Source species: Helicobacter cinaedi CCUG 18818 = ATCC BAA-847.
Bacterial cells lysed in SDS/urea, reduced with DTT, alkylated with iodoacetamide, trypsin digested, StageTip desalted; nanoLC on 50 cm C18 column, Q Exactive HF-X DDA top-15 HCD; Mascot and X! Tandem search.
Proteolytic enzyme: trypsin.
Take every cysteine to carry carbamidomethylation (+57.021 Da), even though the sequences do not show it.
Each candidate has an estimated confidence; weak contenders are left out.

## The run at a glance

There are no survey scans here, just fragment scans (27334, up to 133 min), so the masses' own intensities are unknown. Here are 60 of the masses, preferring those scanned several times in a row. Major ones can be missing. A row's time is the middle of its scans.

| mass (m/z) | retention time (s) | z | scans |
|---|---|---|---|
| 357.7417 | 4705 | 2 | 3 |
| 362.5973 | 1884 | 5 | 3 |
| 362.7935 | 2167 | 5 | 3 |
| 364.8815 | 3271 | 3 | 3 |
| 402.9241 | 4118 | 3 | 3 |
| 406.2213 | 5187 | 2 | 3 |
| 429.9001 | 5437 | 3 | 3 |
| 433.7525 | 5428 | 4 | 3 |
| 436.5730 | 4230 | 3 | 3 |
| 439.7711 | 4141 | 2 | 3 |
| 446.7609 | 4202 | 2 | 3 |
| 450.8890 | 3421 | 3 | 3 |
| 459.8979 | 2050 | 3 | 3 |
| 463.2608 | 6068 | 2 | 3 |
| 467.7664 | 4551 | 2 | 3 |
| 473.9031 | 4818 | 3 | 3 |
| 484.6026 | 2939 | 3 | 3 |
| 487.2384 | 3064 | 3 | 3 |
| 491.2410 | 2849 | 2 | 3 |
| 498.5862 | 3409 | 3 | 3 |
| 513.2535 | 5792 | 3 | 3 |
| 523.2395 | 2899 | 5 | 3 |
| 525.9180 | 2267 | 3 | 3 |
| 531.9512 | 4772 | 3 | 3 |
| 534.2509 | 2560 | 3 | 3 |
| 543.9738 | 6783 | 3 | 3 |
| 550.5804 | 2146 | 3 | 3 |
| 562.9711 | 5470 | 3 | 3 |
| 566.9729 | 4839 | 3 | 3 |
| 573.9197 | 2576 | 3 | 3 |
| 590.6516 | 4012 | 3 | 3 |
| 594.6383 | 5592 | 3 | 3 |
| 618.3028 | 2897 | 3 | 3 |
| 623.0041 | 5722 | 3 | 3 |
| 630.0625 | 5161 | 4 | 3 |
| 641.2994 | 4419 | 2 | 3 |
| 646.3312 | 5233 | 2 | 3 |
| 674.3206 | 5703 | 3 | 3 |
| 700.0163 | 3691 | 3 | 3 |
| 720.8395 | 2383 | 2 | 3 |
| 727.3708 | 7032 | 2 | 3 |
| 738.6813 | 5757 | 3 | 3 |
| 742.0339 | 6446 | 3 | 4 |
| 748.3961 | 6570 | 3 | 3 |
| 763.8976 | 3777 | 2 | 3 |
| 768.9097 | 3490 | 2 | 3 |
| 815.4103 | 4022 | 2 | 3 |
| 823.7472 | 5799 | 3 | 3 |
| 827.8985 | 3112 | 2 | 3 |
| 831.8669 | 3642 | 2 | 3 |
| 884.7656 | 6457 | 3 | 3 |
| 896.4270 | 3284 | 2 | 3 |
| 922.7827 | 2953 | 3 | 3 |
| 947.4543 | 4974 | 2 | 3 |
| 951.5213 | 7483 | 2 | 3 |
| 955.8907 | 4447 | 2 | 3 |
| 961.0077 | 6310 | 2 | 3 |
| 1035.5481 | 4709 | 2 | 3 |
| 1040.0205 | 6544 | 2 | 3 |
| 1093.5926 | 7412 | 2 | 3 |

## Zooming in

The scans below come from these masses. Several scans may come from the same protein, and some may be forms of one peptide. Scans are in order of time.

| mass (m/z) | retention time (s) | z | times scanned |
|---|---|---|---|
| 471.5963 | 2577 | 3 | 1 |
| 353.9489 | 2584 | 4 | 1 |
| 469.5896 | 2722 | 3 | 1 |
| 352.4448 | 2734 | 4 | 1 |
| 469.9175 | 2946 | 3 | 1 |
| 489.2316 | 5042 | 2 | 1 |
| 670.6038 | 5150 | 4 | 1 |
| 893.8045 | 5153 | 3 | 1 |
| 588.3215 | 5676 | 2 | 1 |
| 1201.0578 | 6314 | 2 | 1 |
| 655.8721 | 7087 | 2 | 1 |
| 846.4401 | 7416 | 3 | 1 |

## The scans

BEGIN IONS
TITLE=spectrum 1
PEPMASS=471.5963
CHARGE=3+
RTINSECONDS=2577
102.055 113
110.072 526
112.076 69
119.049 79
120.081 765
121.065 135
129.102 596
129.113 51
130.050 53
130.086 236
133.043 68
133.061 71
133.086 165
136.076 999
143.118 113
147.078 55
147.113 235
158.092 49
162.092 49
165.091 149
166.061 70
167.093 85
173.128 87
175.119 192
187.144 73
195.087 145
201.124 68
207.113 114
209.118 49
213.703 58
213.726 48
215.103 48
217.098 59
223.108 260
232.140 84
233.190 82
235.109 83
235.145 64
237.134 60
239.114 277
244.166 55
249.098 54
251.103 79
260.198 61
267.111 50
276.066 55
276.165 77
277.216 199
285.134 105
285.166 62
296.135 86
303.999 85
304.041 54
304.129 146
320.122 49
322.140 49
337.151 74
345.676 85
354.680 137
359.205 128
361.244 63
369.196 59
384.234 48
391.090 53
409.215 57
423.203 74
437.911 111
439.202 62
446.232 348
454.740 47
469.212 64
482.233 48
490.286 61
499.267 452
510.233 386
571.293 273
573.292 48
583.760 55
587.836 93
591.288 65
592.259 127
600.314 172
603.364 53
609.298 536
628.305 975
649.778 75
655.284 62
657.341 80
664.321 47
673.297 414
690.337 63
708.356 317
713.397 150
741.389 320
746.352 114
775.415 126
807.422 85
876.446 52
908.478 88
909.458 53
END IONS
Candidate sequences:
* THGITKGDLETLK (90%)
Source protein: 4-hydroxy-3-methylbut-2-enyl diphosphate reductase (ispH, A0AAI8MLJ8)
Fragment annotation: y1 (147.113), y2 (260.198), y3 (361.244), y4 (490.286), y5 (603.364), y7 (775.415), y11^2+ (587.836), y12^3+ (437.911), b2 (239.114), b3 (296.135), b4 (409.215), y1-18 (129.102), y1-17 (130.086), y4-17^2+ (237.134), imm E (102.055), imm H (110.072)
Another precursor seems to contribute: RQVDELYSM(ox)TR, 3+, precursor 471.90. Ions: y1 (175.119), y2 (276.165), b2 (285.166), b3 (384.234), y3 (423.203), y4 (510.233), b5 (628.305), y5 (673.297), b6 (741.389)

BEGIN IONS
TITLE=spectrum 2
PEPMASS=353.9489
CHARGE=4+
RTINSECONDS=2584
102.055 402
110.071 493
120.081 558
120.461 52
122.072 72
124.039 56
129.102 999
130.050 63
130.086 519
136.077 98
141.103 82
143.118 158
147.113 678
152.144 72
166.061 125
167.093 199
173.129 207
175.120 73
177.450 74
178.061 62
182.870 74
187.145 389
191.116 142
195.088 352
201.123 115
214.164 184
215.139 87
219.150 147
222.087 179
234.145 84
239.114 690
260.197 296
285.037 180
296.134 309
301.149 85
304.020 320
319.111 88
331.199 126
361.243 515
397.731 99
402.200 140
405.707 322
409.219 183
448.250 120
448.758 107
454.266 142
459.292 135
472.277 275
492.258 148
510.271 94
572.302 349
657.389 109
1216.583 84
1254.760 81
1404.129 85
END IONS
The same neutral mass as scan 1, in a different charge state and at about the same time. Recurring here: that scan's b2, b3, b4, y1, y2 and y3.
Candidate sequences:
* THGITKGDLETLK (99%)
Source protein: 4-hydroxy-3-methylbut-2-enyl diphosphate reductase (ispH, A0AAI8MLJ8)
Fragment annotation: y1 (147.113), y2 (260.197), y3 (361.243), b2 (239.114), b3 (296.134), b4 (409.219), b5 (510.271), b8^2+ (405.707), y1-18 (129.102), y1-17 (130.086), y4-18 (472.277), b5-18 (492.258), internal KGD (301.149), internal TKGD (402.200), imm E (102.055), imm H (110.071)

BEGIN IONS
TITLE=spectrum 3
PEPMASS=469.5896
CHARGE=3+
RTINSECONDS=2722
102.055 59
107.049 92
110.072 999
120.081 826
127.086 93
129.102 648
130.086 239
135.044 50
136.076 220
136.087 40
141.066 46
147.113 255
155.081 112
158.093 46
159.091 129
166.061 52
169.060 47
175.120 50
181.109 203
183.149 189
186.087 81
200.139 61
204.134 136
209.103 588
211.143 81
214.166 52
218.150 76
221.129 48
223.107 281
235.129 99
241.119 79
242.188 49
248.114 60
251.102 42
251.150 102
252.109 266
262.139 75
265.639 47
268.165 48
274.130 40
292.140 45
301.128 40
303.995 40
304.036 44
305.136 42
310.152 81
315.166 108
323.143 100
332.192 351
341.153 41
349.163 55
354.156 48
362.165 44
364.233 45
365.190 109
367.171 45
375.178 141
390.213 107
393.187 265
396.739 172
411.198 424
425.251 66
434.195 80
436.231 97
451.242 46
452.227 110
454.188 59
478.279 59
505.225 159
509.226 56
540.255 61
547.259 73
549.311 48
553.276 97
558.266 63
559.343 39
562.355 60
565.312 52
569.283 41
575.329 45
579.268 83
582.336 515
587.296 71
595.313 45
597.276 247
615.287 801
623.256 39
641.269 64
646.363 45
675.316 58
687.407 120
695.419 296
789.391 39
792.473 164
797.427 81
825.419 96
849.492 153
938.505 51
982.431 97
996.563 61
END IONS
Candidate sequences:
* HATTFGPLIHNAK (99%)
Source protein: 4-hydroxy-3-methylbut-2-enyl diphosphate reductase (ispH, A0AAI8MLJ8)
Fragment annotation: y1 (147.113), y2 (218.150), y3 (332.192), y4^2+ (235.129), y5 (582.336), y6 (695.419), y7 (792.473), y7^2+ (396.739), y8 (849.492), y8^2+ (425.251), y9 (996.563), y10^2+ (549.311), b2 (209.103), b3 (310.152), b4 (411.198), b5 (558.266), b6 (615.287), b8 (825.419), b9 (938.505), b11^2+ (595.313), y1-18 (129.102), y1-17 (130.086), y2-18 (200.139), y3-17 (315.166), y4-18 (451.242), y4-17 (452.227), y5-17 (565.312), b3-18 (292.140), b4-18 (393.187), b5-18 (540.255), b6-18 (597.276), a2 (181.109), a6 (587.296), a8 (797.427), internal GP-28 (127.086), internal GP (155.081), internal NA-28 (158.093), internal PL-28 (183.149), internal NA (186.087), internal PL (211.143), internal IH (251.150), internal HN (252.109), internal GPL (268.165), internal LIH (364.233), internal IHN (365.190), internal IHNA (436.231), internal LIHN (478.279), internal PLIHN (575.329), internal PLIHNA (646.363), imm H (110.072), imm F (120.081)

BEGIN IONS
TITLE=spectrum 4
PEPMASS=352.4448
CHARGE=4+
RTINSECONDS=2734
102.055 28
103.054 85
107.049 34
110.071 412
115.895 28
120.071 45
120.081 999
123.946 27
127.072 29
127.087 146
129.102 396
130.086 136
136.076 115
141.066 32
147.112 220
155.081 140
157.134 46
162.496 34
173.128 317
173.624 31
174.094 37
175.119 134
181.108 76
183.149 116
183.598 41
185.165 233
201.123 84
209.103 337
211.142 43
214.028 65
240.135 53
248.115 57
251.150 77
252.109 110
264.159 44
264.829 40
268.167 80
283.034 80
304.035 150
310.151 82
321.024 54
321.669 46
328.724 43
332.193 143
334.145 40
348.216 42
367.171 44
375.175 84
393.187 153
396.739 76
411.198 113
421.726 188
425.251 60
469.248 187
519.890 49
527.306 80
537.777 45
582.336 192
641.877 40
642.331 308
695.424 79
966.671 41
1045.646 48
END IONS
Same neutral mass as scan 3, at another charge and at about the same time. The peaks in common include that scan's b3, b4, y1, y3, y5, y6, y7^2+ and y8^2+.
Candidate sequences:
* HATTFGPLIHNAK (99%)
Source protein: 4-hydroxy-3-methylbut-2-enyl diphosphate reductase (ispH, A0AAI8MLJ8)
Fragment annotation: y1 (147.112), y3 (332.193), y4 (469.248), y5 (582.336), y6 (695.424), y6^2+ (348.216), y7^2+ (396.739), y7^3+ (264.829), y8^2+ (425.251), b2 (209.103), b3 (310.151), b4 (411.198), y1-18 (129.102), y1-17 (130.086), y2-17 (201.123), b4-18 (393.187), a2 (181.108), internal GP-28 (127.087), internal GP (155.081), internal PL-28 (183.149), internal PL (211.142), internal IH (251.150), internal HN (252.109), internal GPL (268.167), imm H (110.071), imm F (120.081)

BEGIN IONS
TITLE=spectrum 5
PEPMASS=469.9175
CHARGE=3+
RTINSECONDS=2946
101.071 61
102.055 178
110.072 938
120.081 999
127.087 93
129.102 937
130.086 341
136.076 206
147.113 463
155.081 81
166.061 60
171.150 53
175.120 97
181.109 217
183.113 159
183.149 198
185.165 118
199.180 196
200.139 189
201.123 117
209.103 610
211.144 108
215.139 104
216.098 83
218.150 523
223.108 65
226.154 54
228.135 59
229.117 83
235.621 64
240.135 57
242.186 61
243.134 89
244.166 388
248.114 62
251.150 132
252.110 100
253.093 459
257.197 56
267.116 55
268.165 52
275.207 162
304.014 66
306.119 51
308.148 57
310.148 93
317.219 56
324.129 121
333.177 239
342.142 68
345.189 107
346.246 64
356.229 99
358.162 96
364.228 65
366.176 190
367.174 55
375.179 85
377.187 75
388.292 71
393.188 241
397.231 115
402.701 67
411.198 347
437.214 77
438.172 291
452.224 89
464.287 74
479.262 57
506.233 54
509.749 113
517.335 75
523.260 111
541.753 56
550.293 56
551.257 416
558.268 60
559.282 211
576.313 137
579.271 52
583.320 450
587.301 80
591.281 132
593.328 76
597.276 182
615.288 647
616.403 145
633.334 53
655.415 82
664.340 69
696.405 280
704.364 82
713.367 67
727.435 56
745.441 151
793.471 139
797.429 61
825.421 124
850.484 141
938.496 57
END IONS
Against scan 4, this peptide measures about 0.98 Da heavier. Shared peaks include scan 4's b2, b3, b4 and y1. Moved by the same mass, divided by the ion's charge: scan 4's y3 to 333.177, y5 to 583.320, y6 to 696.405, y7^2+ to 397.231.
Candidate sequences:
* HATTFGPLIHN(deam)AK (99%)
Source protein: 4-hydroxy-3-methylbut-2-enyl diphosphate reductase (ispH, A0AAI8MLJ8)
Fragment annotation: y1 (147.113), y2 (218.150), y3 (333.177), y4^2+ (235.621), y5 (583.320), y6 (696.405), y7^2+ (397.231), y8 (850.484), b2 (209.103), b3 (310.148), b4 (411.198), b5 (558.268), b6 (615.288), b6^2+ (308.148), b8 (825.421), y1-18 (129.102), y1-17 (130.086), y2-18 (200.139), y2-17 (201.123), y4-18 (452.224), b4-18 (393.188), b6-18 (597.276), a2 (181.109), a8 (797.429), internal GP-28 (127.087), internal GP (155.081), internal PL-28 (183.149), internal PL (211.144), internal IH (251.150), internal HN(deam) (253.093), internal GPL (268.165), internal HN(deam)A (324.129), internal IHN(deam) (366.176), internal IHN(deam)A (437.214), internal LIHN(deam) (479.262), internal PLIHN(deam) (576.313), imm H (110.072), imm F (120.081)

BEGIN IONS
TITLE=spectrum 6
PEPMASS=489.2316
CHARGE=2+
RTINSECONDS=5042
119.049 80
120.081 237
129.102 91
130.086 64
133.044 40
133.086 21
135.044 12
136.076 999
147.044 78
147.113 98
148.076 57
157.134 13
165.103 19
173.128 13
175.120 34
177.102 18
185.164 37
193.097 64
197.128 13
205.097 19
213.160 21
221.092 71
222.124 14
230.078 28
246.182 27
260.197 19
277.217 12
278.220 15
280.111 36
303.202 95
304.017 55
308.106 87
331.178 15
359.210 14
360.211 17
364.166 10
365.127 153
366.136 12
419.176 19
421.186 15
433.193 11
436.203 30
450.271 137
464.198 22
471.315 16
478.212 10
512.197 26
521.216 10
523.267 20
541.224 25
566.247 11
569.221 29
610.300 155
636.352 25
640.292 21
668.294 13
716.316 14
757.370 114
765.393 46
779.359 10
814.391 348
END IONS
Candidate sequences:
* YGFCFGVK (99%)
Source protein: 4-hydroxy-3-methylbut-2-enyl diphosphate reductase (ispH, A0AAI8MLJ8)
Fragment annotation: y1 (147.113), y2 (246.182), y3 (303.202), y4 (450.271), y5 (610.300), y6 (757.370), y7 (814.391), b2 (221.092), y1-18 (129.102), y1-17 (130.086), a2 (193.097), internal GF-28 (177.102), internal GF (205.097), internal FC-28 (280.111), internal FC (308.106), internal GFC (365.127), internal CFGV (464.198), internal GFCF (512.197), imm F (120.081), imm C(cam) (133.044), imm Y (136.076)

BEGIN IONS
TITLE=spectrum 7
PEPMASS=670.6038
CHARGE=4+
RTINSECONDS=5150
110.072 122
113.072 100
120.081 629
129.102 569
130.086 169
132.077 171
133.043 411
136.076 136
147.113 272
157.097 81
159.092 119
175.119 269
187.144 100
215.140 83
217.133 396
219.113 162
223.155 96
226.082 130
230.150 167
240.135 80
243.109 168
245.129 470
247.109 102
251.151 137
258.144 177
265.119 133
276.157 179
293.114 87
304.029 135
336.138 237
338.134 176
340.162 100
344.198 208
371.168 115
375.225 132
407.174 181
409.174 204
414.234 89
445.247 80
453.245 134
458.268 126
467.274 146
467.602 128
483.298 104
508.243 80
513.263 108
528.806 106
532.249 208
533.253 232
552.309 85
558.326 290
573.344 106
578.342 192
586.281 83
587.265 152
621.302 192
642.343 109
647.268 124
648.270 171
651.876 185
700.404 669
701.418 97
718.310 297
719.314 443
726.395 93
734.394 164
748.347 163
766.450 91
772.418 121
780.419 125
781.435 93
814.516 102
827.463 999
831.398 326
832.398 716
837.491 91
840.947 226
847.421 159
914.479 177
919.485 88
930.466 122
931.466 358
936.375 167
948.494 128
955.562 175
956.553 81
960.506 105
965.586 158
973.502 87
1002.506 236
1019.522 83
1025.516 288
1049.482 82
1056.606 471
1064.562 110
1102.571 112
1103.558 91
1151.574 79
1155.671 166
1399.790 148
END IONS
Candidate sequences:
* NQQIHIVDATCPFVTKPQNIVEK (99%)
Source protein: 4-hydroxy-3-methylbut-2-enyl diphosphate reductase (ispH, A0AAI8MLJ8)
Fragment annotation: y1 (147.113), y2 (276.157), y3 (375.225), y7 (827.463), y7^2+ (414.234), y8 (955.562), y9 (1056.606), y9^2+ (528.806), y10 (1155.671), y10^2+ (578.342), y11^2+ (651.876), y12 (1399.790), y12^2+ (700.404), y12^3+ (467.274), y13^2+ (780.419), y17^2+ (973.502), b2 (243.109), b3 (371.168), b5 (621.302), b6 (734.394), b8 (948.494), b9 (1019.522), y1-18 (129.102), y1-17 (130.086), y2-18 (258.144), b2-17 (226.082), b8-18 (930.466), b8-17 (931.466), b9-17 (1002.506), b10-18 (1102.571), b10-17 (1103.558), internal PQN (340.162), internal PFV (344.198), internal PFVT (445.247), internal PQNI (453.245), internal PFVTK (573.344), imm H (110.072), imm F (120.081), imm C(cam) (133.043)

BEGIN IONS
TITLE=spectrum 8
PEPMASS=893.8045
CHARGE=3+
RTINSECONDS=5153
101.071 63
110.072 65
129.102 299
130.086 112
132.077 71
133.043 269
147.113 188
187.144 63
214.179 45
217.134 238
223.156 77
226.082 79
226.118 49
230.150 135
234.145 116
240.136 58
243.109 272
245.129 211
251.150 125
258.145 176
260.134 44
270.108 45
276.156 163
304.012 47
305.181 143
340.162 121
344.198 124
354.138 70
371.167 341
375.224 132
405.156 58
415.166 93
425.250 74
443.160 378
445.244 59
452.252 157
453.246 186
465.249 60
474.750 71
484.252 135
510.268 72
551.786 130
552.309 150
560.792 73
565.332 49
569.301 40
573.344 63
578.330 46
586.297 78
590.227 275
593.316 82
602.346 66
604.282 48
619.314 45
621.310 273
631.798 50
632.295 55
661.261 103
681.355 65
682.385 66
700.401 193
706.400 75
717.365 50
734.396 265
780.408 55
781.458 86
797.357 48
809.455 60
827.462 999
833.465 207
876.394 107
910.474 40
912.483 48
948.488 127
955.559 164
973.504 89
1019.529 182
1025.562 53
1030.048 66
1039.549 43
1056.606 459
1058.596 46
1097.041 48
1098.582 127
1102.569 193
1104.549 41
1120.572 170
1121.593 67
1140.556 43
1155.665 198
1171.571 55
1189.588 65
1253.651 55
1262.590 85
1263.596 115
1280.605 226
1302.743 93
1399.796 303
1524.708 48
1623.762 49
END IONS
The same neutral mass as scan 7, at another charge and at about the same time. The peaks in common include scan 7's y3, y7, y8, y9, y10, y12, y12^2+ and y17^2+.
Candidate sequences:
* NQQIHIVDATCPFVTKPQNIVEK (99%)
Source protein: 4-hydroxy-3-methylbut-2-enyl diphosphate reductase (ispH, A0AAI8MLJ8)
Fragment annotation: y1 (147.113), y2 (276.156), y3 (375.224), y5 (602.346), y7 (827.462), y8 (955.559), y9 (1056.606), y10 (1155.665), y11 (1302.743), y12 (1399.796), y12^2+ (700.401), y17^2+ (973.504), y18^2+ (1030.048), y19^2+ (1098.582), b2 (243.109), b3 (371.167), b4 (484.252), b5 (621.310), b6 (734.396), b7 (833.465), b8 (948.488), b8^2+ (474.750), b9 (1019.529), b9^2+ (510.268), b10 (1120.572), b10^2+ (560.792), b11 (1280.605), y1-18 (129.102), y1-17 (130.086), y2-18 (258.145), y7-18 (809.455), b2-17 (226.082), b3-17 (354.138), b5-17 (604.282), b6-17 (717.365), b10-18 (1102.569), b10-18^2+ (551.786), b11-18 (1262.590), b11-18^2+ (631.798), b11-17^2+ (632.295), a5 (593.316), a6 (706.400), internal PF-28 (217.134), internal IH-28 (223.156), internal PQ (226.118), internal TK (230.150), internal PF (245.129), internal IH (251.150), internal PQN (340.162), internal PFV (344.198), internal CPF (405.156), internal PFVT (445.244), internal PQNI (453.246), internal HIVD (465.249), internal PFVTK (573.344), internal PQNIVE (681.355), imm Q (101.071), imm H (110.072), imm C(cam) (133.043), b11-18 isotope (1263.596)

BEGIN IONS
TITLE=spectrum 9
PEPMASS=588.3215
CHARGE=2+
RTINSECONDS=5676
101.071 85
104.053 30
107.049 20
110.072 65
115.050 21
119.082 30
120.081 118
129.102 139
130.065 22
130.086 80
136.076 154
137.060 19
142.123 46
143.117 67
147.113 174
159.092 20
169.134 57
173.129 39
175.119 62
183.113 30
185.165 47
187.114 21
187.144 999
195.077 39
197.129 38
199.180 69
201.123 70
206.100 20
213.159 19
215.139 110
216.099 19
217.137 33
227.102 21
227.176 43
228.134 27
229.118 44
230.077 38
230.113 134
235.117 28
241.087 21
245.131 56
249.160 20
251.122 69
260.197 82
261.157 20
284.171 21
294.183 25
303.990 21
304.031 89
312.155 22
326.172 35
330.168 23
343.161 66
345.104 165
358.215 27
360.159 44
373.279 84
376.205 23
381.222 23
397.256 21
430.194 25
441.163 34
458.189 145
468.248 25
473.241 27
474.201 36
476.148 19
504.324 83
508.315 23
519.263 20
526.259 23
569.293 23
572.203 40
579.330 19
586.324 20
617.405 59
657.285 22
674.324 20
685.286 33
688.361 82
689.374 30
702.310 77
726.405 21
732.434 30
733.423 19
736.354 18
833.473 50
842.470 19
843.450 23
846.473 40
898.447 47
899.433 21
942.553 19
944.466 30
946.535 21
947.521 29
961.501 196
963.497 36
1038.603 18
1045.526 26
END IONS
Candidate sequences: unidentified

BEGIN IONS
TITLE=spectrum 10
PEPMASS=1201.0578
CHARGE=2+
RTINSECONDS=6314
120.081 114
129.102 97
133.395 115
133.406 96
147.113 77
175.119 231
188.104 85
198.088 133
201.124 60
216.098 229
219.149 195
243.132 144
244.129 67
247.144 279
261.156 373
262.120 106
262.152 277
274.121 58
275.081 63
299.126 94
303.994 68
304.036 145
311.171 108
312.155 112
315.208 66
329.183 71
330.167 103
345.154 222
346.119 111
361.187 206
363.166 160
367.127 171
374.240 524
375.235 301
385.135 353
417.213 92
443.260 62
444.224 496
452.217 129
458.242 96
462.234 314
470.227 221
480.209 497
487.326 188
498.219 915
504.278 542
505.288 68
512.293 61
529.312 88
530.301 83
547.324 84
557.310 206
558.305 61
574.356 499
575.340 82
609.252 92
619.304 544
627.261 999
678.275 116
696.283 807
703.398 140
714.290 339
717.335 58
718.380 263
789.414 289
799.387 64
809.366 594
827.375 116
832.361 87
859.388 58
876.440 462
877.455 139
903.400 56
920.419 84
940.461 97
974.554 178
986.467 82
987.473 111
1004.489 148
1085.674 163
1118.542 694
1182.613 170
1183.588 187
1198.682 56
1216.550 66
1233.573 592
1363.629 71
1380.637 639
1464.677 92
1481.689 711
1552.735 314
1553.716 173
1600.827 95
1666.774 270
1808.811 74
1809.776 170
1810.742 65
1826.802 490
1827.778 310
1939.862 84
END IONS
Candidate sequences:
* VFNTICNATFDNQSAVDELSR (99%)
Source protein: 4-hydroxy-3-methylbut-2-enyl diphosphate reductase (ispH, A0AAI8MLJ8)
Fragment annotation: y1 (175.119), y2 (262.152), y3 (375.235), y4 (504.278), y5 (619.304), y6 (718.380), y7 (789.414), y8 (876.440), y9 (1004.489), y10 (1118.542), y11 (1233.573), y12 (1380.637), y13 (1481.689), y14 (1552.735), y15 (1666.774), y16 (1826.802), y17 (1939.862), b2 (247.144), b3 (361.187), b4 (462.234), b8 (920.419), y9-17 (987.473), y11-17 (1216.550), y12-17 (1363.629), y13-17 (1464.677), y16-18 (1808.811), y16-17 (1809.776), b4-18 (444.224), b5-18 (557.310), b6-18 (717.335), b7-17 (832.361), b8-17 (903.400), a2 (219.149), internal NT-28 (188.104), internal NT-18 (198.088), internal LS (201.124), internal NT (216.098), internal EL (243.132), internal FN (262.120), internal IC (274.121), internal CN (275.081), internal NTI-18 (311.171), internal ELS-18 (312.155), internal NTI (329.183), internal ELS (330.167), internal FNT-18 (345.154), internal CNA (346.119), internal FNT (363.166), imm F (120.081)

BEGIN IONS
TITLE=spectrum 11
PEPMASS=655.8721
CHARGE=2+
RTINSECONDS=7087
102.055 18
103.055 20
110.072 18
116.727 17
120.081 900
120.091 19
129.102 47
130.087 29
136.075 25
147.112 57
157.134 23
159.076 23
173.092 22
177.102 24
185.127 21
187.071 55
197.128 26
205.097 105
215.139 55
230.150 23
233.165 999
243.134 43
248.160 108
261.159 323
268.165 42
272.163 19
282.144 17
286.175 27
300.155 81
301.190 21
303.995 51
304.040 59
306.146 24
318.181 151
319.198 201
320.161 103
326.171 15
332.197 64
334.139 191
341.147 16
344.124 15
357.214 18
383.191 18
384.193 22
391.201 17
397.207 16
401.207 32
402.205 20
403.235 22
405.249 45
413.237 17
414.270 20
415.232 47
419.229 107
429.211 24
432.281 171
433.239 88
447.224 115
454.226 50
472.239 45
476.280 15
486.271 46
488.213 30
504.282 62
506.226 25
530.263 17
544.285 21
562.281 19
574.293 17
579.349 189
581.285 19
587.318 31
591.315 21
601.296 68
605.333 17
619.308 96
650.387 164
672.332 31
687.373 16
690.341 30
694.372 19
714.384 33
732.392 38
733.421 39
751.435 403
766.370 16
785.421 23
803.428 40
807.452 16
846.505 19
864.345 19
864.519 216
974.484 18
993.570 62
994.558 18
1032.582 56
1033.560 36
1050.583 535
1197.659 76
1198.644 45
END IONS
Candidate sequences:
* LFGEITAFLATK (99%)
Source protein: 4-hydroxy-3-methylbut-2-enyl diphosphate reductase (ispH, A0AAI8MLJ8)
Fragment annotation: y1 (147.112), y2 (248.160), y3 (319.198), y4 (432.281), y5 (579.349), y6 (650.387), y7 (751.435), y8 (864.519), y9 (993.570), y10 (1050.583), y11 (1197.659), b2 (261.159), b3 (318.181), b4 (447.224), b7 (732.392), y1-18 (129.102), y1-17 (130.087), y2-18 (230.150), y3-18 (301.190), y4-18 (414.270), y7-18 (733.421), y8-18 (846.505), y10-17 (1033.560), b4-18 (429.211), b7-18 (714.384), a2 (233.165), a4 (419.229), internal LA-28 (157.134), internal GE-28 (159.076), internal TA (173.092), internal FG-28 (177.102), internal LA (185.127), internal GE (187.071), internal IT-18 (197.128), internal FG (205.097), internal IT (215.139), internal EI (243.134), internal ITA-18 (268.165), internal GEI-18 (282.144), internal ITA (286.175), internal GEI (300.155), internal TAF (320.161), internal AFL (332.197), internal FGE (334.139), internal AFLA (403.235), imm E (102.055), imm F (120.081)

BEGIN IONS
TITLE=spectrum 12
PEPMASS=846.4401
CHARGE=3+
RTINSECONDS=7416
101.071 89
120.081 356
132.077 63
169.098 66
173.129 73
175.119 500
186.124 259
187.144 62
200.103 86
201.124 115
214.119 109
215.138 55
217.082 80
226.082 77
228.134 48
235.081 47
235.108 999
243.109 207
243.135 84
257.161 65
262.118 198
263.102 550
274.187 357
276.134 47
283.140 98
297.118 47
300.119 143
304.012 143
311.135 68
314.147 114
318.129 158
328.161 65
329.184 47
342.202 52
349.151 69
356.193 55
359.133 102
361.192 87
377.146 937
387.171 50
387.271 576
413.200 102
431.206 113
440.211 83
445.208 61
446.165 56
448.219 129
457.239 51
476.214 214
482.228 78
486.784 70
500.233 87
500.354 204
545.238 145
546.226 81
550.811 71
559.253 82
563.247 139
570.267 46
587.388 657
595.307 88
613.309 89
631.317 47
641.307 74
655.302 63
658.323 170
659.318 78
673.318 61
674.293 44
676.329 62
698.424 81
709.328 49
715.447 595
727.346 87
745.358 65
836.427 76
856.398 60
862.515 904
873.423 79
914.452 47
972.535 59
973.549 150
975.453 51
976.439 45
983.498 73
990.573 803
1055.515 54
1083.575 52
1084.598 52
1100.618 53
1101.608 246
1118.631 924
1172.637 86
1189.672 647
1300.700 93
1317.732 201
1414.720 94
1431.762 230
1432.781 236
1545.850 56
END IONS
Candidate sequences:
* DFNVSLSETLNQAQQFQSIIVR (99%)
Source protein: 4-hydroxy-3-methylbut-2-enyl diphosphate reductase (ispH, A0AAI8MLJ8)
Fragment annotation: y1 (175.119), y2 (274.187), y3 (387.271), y4 (500.354), y5 (587.388), y6 (715.447), y7 (862.515), y8 (990.573), y9 (1118.631), y10 (1189.672), y11 (1317.732), y12 (1431.762), b2 (263.102), b3 (377.146), b4 (476.214), b5 (563.247), b6 (676.329), y2-17 (257.161), y6-17 (698.424), y8-17 (973.549), y8-18^2+ (486.784), y9-18 (1100.618), y9-17 (1101.608), y9-18^2+ (550.811), y10-17 (1172.637), y11-17 (1300.700), b3-18 (359.133), b5-18 (545.238), b6-18 (658.323), b7-18 (745.358), a2 (235.108), a3 (349.151), a4 (448.219), internal SL-28 (173.129), internal NV-28 (186.124), internal TL-28 (187.144), internal QA (200.103), internal SL (201.124), internal NV (214.119), internal TL (215.138), internal SE (217.082), internal LN (228.134), internal NQ (243.109), internal FN (262.118), internal QF (276.134), internal SET-18 (300.119), internal NQA (314.147), internal SET (318.129), internal QAQ (328.161), internal TLN (329.184), internal LNQ (356.193), internal TLNQ (457.239), imm Q (101.071), imm F (120.081)

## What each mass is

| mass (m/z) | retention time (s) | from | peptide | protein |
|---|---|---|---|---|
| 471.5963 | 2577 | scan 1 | THGITKGDLETLK | ispH |
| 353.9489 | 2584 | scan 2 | THGITKGDLETLK | ispH |
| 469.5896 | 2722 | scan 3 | HATTFGPLIHNAK | ispH |
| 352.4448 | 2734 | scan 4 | HATTFGPLIHNAK | ispH |
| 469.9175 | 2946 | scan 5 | HATTFGPLIHN(deam)AK | ispH |
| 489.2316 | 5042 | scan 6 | YGFCFGVK | ispH |
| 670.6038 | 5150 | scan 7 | NQQIHIVDATCPFVTKPQNIVEK | ispH |
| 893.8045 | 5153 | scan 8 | NQQIHIVDATCPFVTKPQNIVEK | ispH |
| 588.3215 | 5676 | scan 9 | not assigned | - |
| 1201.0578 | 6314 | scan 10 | VFNTICNATFDNQSAVDELSR | ispH |
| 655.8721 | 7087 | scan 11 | LFGEITAFLATK | ispH |
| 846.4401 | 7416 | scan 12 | DFNVSLSETLNQAQQFQSIIVR | ispH |

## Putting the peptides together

- Scans 1, 2, 3, 4, 5, 6, 7, 8, 10, 11 and 12: 7 peptides of 4-hydroxy-3-methylbut-2-enyl diphosphate reductase (ispH, A0AAI8MLJ8). These scans cover residues 9-16, 27-39, 47-104, 163-174 and 180-200 of its 273 residues.